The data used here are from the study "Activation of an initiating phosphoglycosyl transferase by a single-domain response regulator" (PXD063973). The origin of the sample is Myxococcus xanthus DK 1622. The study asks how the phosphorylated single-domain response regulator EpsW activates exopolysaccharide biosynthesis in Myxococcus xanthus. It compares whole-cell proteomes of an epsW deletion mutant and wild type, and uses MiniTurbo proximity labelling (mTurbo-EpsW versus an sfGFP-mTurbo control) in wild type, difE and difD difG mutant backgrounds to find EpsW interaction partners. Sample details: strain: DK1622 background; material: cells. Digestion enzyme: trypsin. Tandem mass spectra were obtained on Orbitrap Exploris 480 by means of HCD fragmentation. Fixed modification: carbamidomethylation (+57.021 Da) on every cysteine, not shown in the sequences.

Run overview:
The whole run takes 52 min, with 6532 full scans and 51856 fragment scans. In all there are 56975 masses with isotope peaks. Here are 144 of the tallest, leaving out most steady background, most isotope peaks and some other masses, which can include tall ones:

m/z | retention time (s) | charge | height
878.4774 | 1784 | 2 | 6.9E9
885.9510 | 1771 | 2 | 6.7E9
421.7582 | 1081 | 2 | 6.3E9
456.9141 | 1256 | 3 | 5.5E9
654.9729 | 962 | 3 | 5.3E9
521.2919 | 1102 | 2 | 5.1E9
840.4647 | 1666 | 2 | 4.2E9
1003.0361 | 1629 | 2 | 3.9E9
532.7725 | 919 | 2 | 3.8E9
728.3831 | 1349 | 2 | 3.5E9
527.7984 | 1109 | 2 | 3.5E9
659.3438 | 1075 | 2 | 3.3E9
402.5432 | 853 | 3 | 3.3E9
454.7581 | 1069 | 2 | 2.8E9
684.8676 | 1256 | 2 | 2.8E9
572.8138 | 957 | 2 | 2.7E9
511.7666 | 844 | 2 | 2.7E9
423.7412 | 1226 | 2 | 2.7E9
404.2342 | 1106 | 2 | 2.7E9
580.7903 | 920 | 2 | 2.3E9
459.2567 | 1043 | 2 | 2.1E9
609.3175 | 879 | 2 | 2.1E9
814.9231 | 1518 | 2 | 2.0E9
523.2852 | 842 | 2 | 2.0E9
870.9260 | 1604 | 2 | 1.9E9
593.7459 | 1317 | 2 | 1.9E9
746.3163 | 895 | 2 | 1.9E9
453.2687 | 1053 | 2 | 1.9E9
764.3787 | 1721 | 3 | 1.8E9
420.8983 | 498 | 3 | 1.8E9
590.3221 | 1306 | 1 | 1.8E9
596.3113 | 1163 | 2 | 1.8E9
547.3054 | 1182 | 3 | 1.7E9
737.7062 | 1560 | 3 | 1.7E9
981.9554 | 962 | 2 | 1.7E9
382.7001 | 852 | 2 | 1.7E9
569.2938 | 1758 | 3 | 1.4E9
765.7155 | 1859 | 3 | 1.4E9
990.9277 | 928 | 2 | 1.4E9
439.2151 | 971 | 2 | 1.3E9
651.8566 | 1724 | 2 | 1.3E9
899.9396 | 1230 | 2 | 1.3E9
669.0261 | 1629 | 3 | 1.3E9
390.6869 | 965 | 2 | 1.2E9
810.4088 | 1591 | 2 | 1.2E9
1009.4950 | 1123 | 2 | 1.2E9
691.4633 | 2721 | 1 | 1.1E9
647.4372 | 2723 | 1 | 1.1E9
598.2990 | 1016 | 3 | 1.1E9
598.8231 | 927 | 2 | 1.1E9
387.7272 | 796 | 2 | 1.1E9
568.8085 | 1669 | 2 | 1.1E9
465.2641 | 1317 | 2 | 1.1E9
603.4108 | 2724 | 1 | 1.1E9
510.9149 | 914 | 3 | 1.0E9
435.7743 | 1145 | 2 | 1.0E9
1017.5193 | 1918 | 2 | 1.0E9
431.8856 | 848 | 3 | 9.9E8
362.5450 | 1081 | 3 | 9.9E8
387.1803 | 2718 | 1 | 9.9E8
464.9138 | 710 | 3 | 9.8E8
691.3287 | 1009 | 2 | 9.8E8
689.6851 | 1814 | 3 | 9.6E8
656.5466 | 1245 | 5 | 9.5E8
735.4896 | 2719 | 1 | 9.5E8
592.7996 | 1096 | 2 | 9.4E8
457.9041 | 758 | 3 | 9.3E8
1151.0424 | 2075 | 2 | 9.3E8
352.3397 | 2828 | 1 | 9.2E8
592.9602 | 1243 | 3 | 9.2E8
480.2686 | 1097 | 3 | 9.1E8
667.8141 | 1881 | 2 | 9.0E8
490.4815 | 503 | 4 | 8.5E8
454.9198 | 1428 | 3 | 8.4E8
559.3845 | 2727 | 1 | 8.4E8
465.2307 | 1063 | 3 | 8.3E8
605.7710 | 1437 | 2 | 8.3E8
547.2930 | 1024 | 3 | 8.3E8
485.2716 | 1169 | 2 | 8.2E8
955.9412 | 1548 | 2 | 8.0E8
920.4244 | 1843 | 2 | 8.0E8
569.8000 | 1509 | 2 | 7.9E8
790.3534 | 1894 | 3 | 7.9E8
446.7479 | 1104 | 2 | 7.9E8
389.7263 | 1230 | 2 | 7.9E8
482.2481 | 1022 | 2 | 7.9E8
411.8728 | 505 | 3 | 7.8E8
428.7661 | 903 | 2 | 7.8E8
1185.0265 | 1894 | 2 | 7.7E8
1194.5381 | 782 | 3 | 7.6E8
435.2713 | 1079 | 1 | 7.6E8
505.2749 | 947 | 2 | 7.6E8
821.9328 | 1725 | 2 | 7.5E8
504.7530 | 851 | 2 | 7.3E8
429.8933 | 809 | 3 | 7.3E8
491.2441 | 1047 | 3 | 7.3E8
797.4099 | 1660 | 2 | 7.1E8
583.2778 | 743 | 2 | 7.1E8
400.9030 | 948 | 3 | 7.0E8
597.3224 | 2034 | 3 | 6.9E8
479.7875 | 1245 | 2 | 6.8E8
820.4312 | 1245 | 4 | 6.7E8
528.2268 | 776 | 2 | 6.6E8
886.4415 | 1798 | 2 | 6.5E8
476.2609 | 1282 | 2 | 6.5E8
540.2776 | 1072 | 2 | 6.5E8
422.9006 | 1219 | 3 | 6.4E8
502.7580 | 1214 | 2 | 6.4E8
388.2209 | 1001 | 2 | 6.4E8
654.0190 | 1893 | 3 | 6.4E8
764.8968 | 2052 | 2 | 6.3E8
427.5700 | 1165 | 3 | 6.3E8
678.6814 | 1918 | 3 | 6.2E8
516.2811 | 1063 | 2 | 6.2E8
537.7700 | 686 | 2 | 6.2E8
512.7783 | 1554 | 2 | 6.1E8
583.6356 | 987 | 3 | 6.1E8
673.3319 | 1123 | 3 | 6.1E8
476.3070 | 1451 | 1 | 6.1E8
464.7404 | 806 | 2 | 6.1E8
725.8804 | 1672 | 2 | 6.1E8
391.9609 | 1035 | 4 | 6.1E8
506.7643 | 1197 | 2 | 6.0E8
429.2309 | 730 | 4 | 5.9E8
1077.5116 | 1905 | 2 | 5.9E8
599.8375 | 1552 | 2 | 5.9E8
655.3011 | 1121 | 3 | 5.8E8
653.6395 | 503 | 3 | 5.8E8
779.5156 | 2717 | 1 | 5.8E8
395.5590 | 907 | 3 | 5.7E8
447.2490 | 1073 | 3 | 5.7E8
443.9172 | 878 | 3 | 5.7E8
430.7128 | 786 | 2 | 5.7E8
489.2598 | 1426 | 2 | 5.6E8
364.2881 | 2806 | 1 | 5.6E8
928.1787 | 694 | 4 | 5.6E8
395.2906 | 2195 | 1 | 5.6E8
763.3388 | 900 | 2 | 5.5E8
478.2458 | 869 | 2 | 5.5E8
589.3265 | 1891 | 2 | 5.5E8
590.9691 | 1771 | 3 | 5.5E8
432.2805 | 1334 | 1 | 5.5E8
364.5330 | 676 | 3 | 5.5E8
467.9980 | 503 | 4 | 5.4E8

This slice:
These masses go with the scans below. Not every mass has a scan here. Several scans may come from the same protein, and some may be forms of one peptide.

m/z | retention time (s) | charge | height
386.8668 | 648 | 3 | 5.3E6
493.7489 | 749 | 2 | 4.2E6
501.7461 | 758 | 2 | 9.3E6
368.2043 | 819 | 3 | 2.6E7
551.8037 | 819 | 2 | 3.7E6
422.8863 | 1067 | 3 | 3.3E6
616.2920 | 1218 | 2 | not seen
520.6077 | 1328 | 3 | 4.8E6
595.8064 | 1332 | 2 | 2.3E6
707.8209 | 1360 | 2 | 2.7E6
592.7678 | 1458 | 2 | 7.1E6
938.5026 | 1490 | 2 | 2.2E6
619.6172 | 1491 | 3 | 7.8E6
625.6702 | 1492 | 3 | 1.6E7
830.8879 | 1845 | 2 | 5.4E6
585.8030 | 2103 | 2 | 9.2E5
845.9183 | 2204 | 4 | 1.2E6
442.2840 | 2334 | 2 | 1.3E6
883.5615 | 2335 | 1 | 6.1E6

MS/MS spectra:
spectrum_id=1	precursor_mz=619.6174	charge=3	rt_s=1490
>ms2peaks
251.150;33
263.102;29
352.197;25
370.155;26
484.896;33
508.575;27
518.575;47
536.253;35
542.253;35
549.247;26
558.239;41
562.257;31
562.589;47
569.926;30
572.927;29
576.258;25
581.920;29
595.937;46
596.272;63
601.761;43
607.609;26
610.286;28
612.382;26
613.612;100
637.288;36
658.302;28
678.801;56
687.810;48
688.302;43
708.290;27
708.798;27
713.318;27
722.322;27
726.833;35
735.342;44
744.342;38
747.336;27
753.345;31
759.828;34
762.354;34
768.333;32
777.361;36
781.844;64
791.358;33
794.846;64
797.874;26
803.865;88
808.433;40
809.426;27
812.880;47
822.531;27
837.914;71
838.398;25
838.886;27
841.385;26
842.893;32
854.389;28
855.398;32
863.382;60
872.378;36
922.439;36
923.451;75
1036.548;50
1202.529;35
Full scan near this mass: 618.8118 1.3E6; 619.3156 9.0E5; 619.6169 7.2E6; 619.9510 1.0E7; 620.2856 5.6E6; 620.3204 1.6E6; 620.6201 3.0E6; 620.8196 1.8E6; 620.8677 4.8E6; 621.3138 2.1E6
Marked peaks: nothing assigned
Peptide candidates: no confident match

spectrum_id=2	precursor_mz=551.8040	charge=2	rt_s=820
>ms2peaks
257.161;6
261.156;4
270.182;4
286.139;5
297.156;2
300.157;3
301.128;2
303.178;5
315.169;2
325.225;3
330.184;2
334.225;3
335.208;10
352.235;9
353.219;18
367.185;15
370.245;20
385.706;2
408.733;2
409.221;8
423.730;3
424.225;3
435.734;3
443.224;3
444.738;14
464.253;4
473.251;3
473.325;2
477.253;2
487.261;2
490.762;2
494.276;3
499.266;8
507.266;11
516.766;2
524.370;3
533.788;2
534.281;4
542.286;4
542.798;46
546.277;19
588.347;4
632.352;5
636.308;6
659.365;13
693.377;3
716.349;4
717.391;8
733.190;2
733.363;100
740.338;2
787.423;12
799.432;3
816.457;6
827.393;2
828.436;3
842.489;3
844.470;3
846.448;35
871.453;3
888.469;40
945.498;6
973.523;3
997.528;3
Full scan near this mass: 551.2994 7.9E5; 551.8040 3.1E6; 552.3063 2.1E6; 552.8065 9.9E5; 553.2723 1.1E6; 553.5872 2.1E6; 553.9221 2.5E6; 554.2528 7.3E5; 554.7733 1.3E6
Marked peaks: 257.161 b2, 303.178 y2, 352.235 b3-H2O, 353.219 b3-NH3, 367.185 y6^2+, 370.245 b3, 423.730 y7^2+, 507.266 y4, 542.798 precursor-H2O^2+, 636.308 y5, 733.363 y6, 828.436 y7-H2O, 846.448 y7
Peptide candidates:
- QKLPEGFQR (prob. 0.99)
From: Acetyl-coenzyme A carboxylase carboxyl transferase subunit beta (accD, Q1D8V2)

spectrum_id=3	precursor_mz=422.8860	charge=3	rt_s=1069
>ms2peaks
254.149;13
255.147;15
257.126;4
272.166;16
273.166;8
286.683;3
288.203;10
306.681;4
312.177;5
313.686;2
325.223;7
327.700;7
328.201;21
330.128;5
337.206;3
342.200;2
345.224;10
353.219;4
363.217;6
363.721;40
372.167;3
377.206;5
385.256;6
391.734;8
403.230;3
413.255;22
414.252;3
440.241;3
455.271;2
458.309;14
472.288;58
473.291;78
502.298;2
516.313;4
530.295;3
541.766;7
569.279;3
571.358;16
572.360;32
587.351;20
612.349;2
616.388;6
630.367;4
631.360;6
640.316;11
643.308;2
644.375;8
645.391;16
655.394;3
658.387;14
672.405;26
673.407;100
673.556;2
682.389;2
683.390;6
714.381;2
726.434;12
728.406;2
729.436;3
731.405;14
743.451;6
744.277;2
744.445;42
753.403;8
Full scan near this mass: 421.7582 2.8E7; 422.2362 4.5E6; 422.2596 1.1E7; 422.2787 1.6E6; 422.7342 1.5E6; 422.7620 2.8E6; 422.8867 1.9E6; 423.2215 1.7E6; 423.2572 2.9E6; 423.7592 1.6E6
Marked peaks: 377.206 y6^2+, 440.241 y3, 541.766 y9^2+, 569.279 y4, 640.316 y5, 753.403 y6
Peptide candidates:
- ALDDVLAEHQR (prob. 0.65)
- something unlisted (prob. 0.35)
From: Conserved domain protein (MXAN_4194, Q1D4Q4), if the peptide is right

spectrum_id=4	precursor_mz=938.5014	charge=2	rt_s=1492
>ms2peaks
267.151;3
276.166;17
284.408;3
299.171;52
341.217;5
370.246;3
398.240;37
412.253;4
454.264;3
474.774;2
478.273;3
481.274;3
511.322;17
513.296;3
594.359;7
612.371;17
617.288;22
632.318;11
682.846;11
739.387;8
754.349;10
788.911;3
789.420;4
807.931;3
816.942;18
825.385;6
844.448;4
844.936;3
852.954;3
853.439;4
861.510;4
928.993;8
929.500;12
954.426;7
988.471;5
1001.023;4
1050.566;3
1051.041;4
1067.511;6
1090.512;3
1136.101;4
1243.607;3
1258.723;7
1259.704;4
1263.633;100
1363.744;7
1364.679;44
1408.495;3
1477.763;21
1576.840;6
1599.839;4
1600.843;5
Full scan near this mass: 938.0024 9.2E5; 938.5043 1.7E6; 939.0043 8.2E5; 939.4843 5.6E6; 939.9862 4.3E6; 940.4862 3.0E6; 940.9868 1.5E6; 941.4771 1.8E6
Marked peaks: 276.166 y2, 299.171 b3, 341.217 int(QVL), 370.246 a4, 398.240 b4, 511.322 b5, 594.359 b6-H2O, 612.371 b6, 617.288 y5, 632.318 y11^2+, 682.846 y12^2+, 739.387 y13^2+, 754.349 y6, 825.385 y7, 852.954 y15^2+, 928.993 precursor-H2O^2+, 929.500 precursor-H2O^2+ isotope, 954.426 y8, 1067.511 y9, 1258.723 b12, 1263.633 y11, 1364.679 y12, 1477.763 y13, 1576.840 y14, 1599.839 b15, 1600.843 b15 isotope
Peptide candidates:
- AVQVLTPVLEAHPEDTR as its M+1 isotope (prob. 0.99)
From: Conserved domain protein (MXAN_4194, Q1D4Q4)

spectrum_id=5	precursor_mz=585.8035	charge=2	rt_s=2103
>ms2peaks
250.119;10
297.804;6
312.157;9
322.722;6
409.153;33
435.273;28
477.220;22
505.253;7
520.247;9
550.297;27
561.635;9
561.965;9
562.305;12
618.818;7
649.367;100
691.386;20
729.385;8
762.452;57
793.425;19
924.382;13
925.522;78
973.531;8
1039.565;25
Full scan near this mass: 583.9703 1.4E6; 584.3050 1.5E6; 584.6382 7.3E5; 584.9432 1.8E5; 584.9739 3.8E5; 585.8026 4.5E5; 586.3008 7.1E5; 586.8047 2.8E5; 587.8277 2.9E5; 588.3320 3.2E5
Marked peaks: 409.153 b3, 435.273 y3, 550.297 y4, 649.367 y5, 762.452 y6, 925.522 y7, 1039.565 y8
Peptide candidates:
- MNYIVDLFR (prob. 0.99)
From: Uncharacterized protein (MXAN_1566, Q1DC05)

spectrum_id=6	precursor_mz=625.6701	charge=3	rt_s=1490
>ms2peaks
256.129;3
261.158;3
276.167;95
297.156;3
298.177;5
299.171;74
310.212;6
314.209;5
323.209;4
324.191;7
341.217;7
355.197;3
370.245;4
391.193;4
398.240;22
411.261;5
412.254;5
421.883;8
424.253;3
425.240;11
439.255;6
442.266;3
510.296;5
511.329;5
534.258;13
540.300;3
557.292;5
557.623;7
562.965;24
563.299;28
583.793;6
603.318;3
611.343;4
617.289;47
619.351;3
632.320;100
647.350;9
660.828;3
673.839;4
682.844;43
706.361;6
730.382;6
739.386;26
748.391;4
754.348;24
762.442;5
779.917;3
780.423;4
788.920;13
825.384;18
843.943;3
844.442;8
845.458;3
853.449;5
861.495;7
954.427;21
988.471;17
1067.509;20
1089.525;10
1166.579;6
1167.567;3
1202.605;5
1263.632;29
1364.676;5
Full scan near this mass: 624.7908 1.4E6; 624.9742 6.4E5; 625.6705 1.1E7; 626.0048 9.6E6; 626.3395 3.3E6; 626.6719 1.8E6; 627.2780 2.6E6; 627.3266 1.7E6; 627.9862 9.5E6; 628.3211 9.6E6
Marked peaks: 276.167 y2, 298.177 int(TPV), 299.171 b3, 310.212 int(PVL), 314.209 int(VLT), 341.217 int(QVL), 370.245 a4, 391.193 y3, 398.240 b4, 411.261 int(VLTP), 439.255 int(PVLE), 442.266 int(QVLT), 510.296 int(PVLEA), 511.329 b5, 534.258 y9^2+, 583.793 y10^2+, 617.289 y5, 632.320 y11^2+, 647.350 int(PVLEAH), 673.839 y12-H2O^2+, 682.844 y12^2+, 730.382 y13-H2O^2+, 739.386 y13^2+, 754.348 y6, 779.917 y14-H2O^2+, 780.423 y14-H2O^2+ isotope, 788.920 y14^2+, 825.384 y7, 843.943 y15-H2O^2+, 844.442 y15-NH3^2+, 954.427 y8, 1067.509 y9, 1166.579 y10, 1263.632 y11, 1364.676 y12
Peptide candidates:
- AVQVLTPVLEAHPEDTR (prob. 0.99)
From: Conserved domain protein (MXAN_4194, Q1D4Q4)

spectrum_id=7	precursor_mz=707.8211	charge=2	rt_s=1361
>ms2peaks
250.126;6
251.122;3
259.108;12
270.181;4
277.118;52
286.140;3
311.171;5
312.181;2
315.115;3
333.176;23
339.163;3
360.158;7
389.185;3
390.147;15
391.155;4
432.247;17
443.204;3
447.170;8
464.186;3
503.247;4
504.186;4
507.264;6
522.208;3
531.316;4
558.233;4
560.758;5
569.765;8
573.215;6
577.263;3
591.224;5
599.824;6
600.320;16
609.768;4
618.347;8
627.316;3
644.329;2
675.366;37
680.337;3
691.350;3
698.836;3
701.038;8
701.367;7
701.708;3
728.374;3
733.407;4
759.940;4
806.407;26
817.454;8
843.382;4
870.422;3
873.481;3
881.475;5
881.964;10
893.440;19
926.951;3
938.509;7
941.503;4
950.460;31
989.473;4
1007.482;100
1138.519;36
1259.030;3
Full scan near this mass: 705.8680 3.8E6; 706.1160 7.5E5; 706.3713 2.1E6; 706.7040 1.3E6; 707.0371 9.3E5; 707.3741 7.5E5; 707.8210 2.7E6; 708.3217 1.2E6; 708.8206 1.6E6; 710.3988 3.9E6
Marked peaks: 259.108 b2-H2O, 277.118 b2, 286.140 int(VGE), 333.176 y3, 390.147 b3-H2O, 432.247 y4, 447.170 b4-H2O, 504.186 b5-H2O, 531.316 y5, 560.758 y12-H2O^2+, 569.765 y12^2+, 591.224 b6-H2O, 618.347 y6, 675.366 y7, 806.407 y8, 893.440 y9, 950.460 y10, 989.473 y11-H2O, 1007.482 y11, 1138.519 y12
Peptide candidates:
- EFMGGSMGSVVGEK (prob. 0.99)
From: Acetyl-coenzyme A carboxylase carboxyl transferase subunit beta (accD, Q1D8V2)

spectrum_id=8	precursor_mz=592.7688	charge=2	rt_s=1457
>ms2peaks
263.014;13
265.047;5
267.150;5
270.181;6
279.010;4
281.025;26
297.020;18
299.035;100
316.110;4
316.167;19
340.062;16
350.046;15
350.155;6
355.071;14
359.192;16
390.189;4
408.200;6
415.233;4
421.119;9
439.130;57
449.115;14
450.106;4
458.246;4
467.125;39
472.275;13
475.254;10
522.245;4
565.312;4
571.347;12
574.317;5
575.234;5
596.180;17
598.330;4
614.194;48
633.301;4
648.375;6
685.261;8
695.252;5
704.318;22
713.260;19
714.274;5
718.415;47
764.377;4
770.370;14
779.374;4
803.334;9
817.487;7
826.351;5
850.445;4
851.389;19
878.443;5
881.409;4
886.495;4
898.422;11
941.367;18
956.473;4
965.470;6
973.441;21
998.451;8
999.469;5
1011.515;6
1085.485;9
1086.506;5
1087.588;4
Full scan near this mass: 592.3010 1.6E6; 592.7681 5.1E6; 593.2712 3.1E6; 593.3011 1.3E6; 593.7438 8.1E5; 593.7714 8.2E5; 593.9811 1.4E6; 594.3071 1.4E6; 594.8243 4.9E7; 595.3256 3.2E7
Marked peaks: nothing assigned
Peptide candidates: unknown

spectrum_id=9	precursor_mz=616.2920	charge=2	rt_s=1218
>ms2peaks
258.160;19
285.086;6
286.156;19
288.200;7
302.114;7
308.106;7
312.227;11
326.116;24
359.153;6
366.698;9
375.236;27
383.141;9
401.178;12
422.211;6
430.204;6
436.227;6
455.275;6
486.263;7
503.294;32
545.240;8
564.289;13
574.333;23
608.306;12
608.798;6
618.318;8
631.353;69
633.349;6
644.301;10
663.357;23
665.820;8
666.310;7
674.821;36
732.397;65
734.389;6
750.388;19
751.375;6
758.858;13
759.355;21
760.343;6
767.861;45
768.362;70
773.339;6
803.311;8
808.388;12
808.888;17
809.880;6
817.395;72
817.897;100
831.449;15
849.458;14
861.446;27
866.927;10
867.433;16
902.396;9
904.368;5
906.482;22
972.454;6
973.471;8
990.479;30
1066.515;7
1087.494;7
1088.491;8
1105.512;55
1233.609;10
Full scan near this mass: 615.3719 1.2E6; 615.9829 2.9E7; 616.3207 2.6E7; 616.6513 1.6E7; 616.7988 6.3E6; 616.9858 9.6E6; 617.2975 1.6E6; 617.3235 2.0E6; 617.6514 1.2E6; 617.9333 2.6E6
Marked peaks: 308.106 y2-H2O, 326.116 y2, 366.698 b7-H2O^2+, 383.141 y3, 436.227 b4, 564.289 b5, 663.357 b6, 750.388 b7, 831.449 b8-H2O, 849.458 b8, 906.482 b9, 972.454 y9-H2O, 1066.515 b10
Peptide candidates:
- IQGHQVSVGCF (prob. 0.85)
- something unlisted (prob. 0.15)
From: Acetyl-coenzyme A carboxylase carboxyl transferase subunit beta (accD, Q1D8V2)

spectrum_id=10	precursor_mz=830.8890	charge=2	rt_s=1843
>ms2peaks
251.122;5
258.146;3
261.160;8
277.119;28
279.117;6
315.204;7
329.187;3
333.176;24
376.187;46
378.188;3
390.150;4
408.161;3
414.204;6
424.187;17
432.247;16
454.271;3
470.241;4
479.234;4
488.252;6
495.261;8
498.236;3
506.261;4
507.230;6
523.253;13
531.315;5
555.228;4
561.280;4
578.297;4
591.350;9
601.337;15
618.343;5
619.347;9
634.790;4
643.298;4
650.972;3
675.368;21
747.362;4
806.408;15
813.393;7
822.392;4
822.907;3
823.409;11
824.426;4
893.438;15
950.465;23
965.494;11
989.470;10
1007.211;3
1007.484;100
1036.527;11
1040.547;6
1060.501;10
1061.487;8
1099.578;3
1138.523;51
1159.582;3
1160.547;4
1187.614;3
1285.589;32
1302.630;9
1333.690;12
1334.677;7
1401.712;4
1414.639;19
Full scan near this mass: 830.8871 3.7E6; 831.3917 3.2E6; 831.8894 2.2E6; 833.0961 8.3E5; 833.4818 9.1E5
Against scan 7, this peptide measures about 246.14 Da heavier. The peaks in common include scan 7's y5, y6, y7, y8, y9, y10, y11 and y12. Moved by the same mass: that scan's b2 to 523.253 (b4 here).
Marked peaks: 251.122 int(FM-CO), 258.146 y2-H2O, 277.119 int(FE), 279.117 int(FM), 333.176 y3, 376.187 b3, 390.150 int(EFM-H2O), 408.161 int(EFM), 424.187 int(FEF), 432.247 y4, 495.261 a4, 523.253 b4, 531.315 y5, 555.228 int(FEFM), 618.343 y6, 634.790 y13-NH3^2+, 643.298 y13^2+, 675.368 y7, 806.408 y8, 893.438 y9, 950.465 y10, 989.470 y11-H2O, 1007.484 y11, 1138.523 y12, 1285.589 y13, 1414.639 y14
Peptide candidates:
- VFEFMGGSMGSVVGEK (prob. 0.99)
From: Acetyl-coenzyme A carboxylase carboxyl transferase subunit beta (accD, Q1D8V2)

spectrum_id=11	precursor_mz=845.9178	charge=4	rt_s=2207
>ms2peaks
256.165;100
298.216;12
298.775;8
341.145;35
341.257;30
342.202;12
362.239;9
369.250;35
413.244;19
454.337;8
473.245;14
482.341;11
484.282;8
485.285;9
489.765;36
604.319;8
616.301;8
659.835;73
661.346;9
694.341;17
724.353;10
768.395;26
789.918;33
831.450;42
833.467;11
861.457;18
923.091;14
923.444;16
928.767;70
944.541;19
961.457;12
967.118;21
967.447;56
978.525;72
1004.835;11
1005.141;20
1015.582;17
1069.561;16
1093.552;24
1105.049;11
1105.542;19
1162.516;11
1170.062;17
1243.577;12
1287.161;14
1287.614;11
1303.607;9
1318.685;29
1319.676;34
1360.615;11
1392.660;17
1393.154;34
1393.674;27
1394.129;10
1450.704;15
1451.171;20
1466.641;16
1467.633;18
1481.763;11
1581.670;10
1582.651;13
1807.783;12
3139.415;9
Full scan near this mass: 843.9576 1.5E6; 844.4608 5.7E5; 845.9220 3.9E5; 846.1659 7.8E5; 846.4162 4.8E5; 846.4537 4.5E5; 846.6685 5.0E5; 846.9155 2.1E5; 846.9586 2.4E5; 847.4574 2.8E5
Marked peaks: 256.165 b3, 341.145 int(PQD), 341.257 a4, 342.202 int(LLD), 362.239 y3, 369.250 b4, 454.337 a5, 482.341 b5, 489.765 y9^2+, 659.835 y12^2+, 694.341 y6-NH3, 724.353 y13^2+, 768.395 y7, 928.767 y24^3+, 967.118 y25^3+, 967.447 y25^3+ isotope, 978.525 y9, 1093.552 y10, 1105.049 y19^2+, 1105.542 y19^2+ isotope, 1318.685 y12, 1392.660 y24^2+, 1393.154 y24^2+ isotope
Peptide candidates:
- LAALLDPDSFEEFDKELEPQDPLGFSDSKK (prob. 0.90)
From: Acetyl-coenzyme A carboxylase carboxyl transferase subunit beta (accD, Q1D8V2)

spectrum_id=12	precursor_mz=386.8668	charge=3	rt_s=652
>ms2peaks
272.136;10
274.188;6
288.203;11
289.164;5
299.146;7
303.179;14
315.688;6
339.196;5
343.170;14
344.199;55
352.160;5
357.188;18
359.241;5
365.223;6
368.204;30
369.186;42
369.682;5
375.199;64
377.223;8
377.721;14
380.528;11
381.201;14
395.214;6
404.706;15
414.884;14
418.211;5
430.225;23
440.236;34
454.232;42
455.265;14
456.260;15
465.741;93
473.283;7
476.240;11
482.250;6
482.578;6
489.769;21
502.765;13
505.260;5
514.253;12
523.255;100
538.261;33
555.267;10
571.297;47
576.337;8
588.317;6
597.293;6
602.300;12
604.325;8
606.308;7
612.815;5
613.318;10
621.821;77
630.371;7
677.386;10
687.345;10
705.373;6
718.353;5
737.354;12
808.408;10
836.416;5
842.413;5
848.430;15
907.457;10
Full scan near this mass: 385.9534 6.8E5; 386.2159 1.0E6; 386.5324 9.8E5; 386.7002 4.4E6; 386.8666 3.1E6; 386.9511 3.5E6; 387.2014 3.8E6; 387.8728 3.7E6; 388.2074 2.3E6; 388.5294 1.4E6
Marked peaks: 344.199 y6^2+, 357.188 int(EAR), 430.225 y8^2+, 465.741 y9^2+, 514.253 y10-H2O^2+, 523.255 y10^2+, 571.297 y5-NH3, 588.317 y5, 842.413 y8-NH3
Peptide candidates:
- LDAGDVGEARR (prob. 0.99)
From: Conserved domain protein (MXAN_4194, Q1D4Q4)
Likely interfering peptide: RGELFDHQR, charge 3, m/z 386.53; its peaks: 303.179 y2, 343.170 b3, 440.236 y3, 456.260 b4, 555.267 y4, 718.353 b6

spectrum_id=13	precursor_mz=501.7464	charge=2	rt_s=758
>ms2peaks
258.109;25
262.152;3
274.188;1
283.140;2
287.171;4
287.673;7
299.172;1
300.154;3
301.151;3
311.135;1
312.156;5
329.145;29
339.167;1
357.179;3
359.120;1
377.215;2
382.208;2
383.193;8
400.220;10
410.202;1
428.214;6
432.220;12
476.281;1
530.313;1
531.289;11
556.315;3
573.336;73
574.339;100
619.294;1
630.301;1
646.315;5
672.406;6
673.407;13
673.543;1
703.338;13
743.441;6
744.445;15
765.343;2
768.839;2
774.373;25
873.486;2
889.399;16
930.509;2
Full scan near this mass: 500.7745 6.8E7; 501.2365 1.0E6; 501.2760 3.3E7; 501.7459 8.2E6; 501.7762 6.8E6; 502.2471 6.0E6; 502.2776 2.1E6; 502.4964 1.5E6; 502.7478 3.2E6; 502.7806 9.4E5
Marked peaks: 300.154 b3, 339.167 b4-H2O, 357.179 b4, 359.120 int(DAGD), 432.220 y4, 531.289 y5, 646.315 y6, 703.338 y7, 774.373 y8, 889.399 y9
Peptide candidates:
- LDAGDVGEAR (prob. 0.99)
From: Conserved domain protein (MXAN_4194, Q1D4Q4)
Likely interfering peptide: AGEAVPVTTR, charge 2, m/z 500.78; its peaks: 258.109 b3, 329.145 b4, 377.215 y3, 428.214 b5, 476.281 y4, 573.336 y5, 672.406 y6, 743.441 y7

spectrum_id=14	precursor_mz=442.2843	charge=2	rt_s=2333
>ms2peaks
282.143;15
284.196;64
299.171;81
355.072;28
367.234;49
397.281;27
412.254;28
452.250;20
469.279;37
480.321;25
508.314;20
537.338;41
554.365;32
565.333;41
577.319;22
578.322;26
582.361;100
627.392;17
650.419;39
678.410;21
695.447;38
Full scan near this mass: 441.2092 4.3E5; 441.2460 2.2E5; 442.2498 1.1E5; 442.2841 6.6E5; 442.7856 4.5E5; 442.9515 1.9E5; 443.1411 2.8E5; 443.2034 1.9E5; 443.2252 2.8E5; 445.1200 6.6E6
Marked peaks: 282.143 b3-NH3, 284.196 y3-H2O, 299.171 b3, 397.281 int(ILGL), 412.254 b4, 508.314 b5-NH3, 554.365 a6, 565.333 b6-NH3, 582.361 b6, 678.410 b7-NH3, 695.447 b7
Peptide candidates:
- LGQILGLLG (prob. 0.95)
From: Acetyl-coenzyme A carboxylase carboxyl transferase subunit beta (accD, Q1D8V2)

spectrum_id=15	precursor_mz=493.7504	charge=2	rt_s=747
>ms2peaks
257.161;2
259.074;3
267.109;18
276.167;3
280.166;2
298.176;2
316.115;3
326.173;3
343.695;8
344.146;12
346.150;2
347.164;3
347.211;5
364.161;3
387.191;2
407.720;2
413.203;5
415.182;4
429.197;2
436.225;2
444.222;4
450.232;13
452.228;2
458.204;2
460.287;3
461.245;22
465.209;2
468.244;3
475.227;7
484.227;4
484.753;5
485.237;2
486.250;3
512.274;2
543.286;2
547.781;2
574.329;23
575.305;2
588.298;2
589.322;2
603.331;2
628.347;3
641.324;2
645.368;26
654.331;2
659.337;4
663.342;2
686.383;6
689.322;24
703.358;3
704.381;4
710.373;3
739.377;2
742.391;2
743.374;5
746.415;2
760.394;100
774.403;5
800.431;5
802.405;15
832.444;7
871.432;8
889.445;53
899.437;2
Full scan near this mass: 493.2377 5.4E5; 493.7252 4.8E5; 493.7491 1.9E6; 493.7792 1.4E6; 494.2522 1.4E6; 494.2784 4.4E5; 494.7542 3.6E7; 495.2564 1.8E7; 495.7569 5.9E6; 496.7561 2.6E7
Marked peaks: 257.161 y2-NH3, 343.695 y6^2+, 460.287 y4, 485.237 precursor-NH3^2+, 686.383 y6, 800.431 y8
Peptide candidates:
- ADGGPESVVR (prob. 0.90)
From: FHA domain protein (MXAN_3201, Q1D7H1)

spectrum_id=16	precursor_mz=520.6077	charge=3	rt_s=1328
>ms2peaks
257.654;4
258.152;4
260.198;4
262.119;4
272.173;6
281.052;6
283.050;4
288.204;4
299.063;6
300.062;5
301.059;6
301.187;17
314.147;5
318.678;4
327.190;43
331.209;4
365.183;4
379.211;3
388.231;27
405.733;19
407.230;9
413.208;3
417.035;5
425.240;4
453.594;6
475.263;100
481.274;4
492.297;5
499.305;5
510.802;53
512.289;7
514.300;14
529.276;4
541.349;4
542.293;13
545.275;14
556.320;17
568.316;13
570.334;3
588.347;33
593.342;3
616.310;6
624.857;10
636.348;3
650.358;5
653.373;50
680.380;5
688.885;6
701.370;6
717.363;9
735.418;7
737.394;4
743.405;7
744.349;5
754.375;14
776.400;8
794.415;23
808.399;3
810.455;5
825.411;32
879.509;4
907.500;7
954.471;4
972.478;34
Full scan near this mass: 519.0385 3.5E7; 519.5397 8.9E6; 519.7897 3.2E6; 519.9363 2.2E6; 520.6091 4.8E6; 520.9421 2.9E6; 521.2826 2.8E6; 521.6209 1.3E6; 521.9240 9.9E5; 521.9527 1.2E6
Marked peaks: 331.209 y3, 388.231 y4, 413.208 b8^2+, 475.263 y5, 514.300 a5, 542.293 b5, 570.334 y6-H2O, 588.347 y6, 735.418 y7, 754.375 b7, 825.411 b8, 954.471 b9-H2O, 972.478 b9
Peptide candidates:
- KNLGEPDAFISGVGR (prob. 0.90)
From: Acetyl-coenzyme A carboxylase carboxyl transferase subunit beta (accD, Q1D8V2)
Likely interfering peptide: GLAHITGSGIPGNLPR, charge 3, m/z 520.63; its peaks: 272.173 y2, 379.211 b4, 492.297 b5, 556.320 y5, 593.342 b6, 650.358 b7, 653.373 y6, 737.394 b8, 794.415 b9, 907.500 b10

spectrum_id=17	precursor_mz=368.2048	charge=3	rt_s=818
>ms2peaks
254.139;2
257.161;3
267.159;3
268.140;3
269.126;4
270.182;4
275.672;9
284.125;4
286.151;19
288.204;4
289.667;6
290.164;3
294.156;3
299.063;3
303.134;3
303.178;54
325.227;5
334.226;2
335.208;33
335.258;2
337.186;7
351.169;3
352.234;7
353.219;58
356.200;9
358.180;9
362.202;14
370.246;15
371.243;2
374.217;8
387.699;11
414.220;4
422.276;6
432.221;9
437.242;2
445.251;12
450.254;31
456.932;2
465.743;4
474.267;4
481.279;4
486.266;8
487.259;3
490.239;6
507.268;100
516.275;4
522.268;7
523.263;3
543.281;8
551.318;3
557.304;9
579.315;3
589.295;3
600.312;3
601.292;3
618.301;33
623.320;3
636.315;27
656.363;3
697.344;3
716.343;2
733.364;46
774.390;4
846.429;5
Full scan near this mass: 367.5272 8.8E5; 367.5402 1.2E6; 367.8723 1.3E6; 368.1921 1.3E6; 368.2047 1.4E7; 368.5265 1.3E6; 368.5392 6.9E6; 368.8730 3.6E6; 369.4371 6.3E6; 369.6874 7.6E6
The same neutral mass as scan 2, in a different charge state and at about the same time. Shared peaks include scan 2's b2, b3, y2, y4, y5 and y6.
Marked peaks: 254.139 y4^2+, 257.161 b2, 284.125 int(PEG), 286.151 y2-NH3, 289.667 b5-H2O^2+, 290.164 b5-NH3^2+, 303.178 y2, 352.234 b3-H2O, 353.219 b3-NH3, 358.180 y6-H2O^2+, 362.202 precursor-H2O^3+, 370.246 b3, 450.254 y3, 490.239 y4-NH3, 507.268 y4, 579.315 b5-NH3, 618.301 y5-H2O, 636.315 y5, 716.343 y6-NH3, 733.364 y6
Peptide candidates:
- QKLPEGFQR (prob. 0.99)
From: Acetyl-coenzyme A carboxylase carboxyl transferase subunit beta (accD, Q1D8V2)
Likely interfering peptide: KLGDELAQAR, charge 3, m/z 367.54; its peaks: 374.217 y3, 445.251 y4, 543.281 b5, 656.363 b6

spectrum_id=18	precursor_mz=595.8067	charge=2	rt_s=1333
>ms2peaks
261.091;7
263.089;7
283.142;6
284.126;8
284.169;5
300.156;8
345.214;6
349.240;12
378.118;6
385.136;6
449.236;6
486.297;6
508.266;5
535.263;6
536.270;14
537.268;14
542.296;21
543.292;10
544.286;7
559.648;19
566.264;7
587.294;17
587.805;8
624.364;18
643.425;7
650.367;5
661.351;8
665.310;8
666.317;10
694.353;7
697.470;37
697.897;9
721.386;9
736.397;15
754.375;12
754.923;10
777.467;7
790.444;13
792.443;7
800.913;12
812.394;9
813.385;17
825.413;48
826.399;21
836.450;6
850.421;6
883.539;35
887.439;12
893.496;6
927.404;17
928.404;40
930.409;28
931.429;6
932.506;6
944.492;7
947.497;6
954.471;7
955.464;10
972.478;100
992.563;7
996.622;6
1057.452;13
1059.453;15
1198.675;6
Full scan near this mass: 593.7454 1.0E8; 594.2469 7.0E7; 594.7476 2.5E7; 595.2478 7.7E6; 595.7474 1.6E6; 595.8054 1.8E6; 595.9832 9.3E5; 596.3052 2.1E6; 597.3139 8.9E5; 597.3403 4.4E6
Against scan 16, this peptide measures about 369.20 Da lighter. The peaks in common include scan 16's b5, b7, b8 and b9.
Marked peaks: 284.126 int(GEP), 300.156 int(LGE), 542.296 b5, 543.292 b10^2+, 587.294 precursor-NH3^2+, 754.375 b7, 825.413 b8, 944.492 a9, 954.471 b9-H2O, 955.464 b9-NH3, 972.478 b9
Peptide candidates:
- KNLGEPDAFIS (prob. 0.98)
From: Acetyl-coenzyme A carboxylase carboxyl transferase subunit beta (accD, Q1D8V2)

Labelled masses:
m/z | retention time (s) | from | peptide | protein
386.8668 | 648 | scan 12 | LDAGDVGEARR | Conserved domain protein (Q1D4Q4)
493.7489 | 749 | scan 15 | ADGGPESVVR | FHA domain protein (Q1D7H1)
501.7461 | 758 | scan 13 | LDAGDVGEAR | Conserved domain protein (Q1D4Q4)
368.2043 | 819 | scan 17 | QKLPEGFQR | accD
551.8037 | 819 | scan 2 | QKLPEGFQR | accD
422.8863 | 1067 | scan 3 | ALDDVLAEHQR (uncertain) | Conserved domain protein (Q1D4Q4), if the peptide is right
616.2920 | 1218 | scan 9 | IQGHQVSVGCF | accD
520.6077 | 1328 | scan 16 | KNLGEPDAFISGVGR | accD
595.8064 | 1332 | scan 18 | KNLGEPDAFIS | accD
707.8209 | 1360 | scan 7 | EFMGGSMGSVVGEK | accD
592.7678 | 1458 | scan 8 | not assigned | -
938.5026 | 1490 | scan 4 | AVQVLTPVLEAHPEDTR as its M+1 isotope | Conserved domain protein (Q1D4Q4)
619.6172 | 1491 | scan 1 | not assigned | -
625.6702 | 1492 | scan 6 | AVQVLTPVLEAHPEDTR | Conserved domain protein (Q1D4Q4)
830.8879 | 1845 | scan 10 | VFEFMGGSMGSVVGEK | accD
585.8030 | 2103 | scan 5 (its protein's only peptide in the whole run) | MNYIVDLFR | Uncharacterized protein (Q1DC05) (rests on one peptide)
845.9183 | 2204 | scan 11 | LAALLDPDSFEEFDKELEPQDPLGFSDSKK | accD
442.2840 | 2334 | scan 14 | LGQILGLLG | accD
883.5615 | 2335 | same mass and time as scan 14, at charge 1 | LGQILGLLG | accD

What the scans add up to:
- Scans 2, 7, 9, 10, 11, 14, 16, 17 and 18: 8 peptides of Acetyl-coenzyme A carboxylase carboxyl transferase subunit beta (accD, Q1D8V2). These scans cover residues 66-95, 105-146, 244-252 and 275-283 of its 283 residues.
- Scans 4, 6, 12 and 13: 3 peptides of Conserved domain protein (MXAN_4194, Q1D4Q4). These scans cover residues 36-46 and 112-128 of its 178 residues. Scan 3 may belong here too.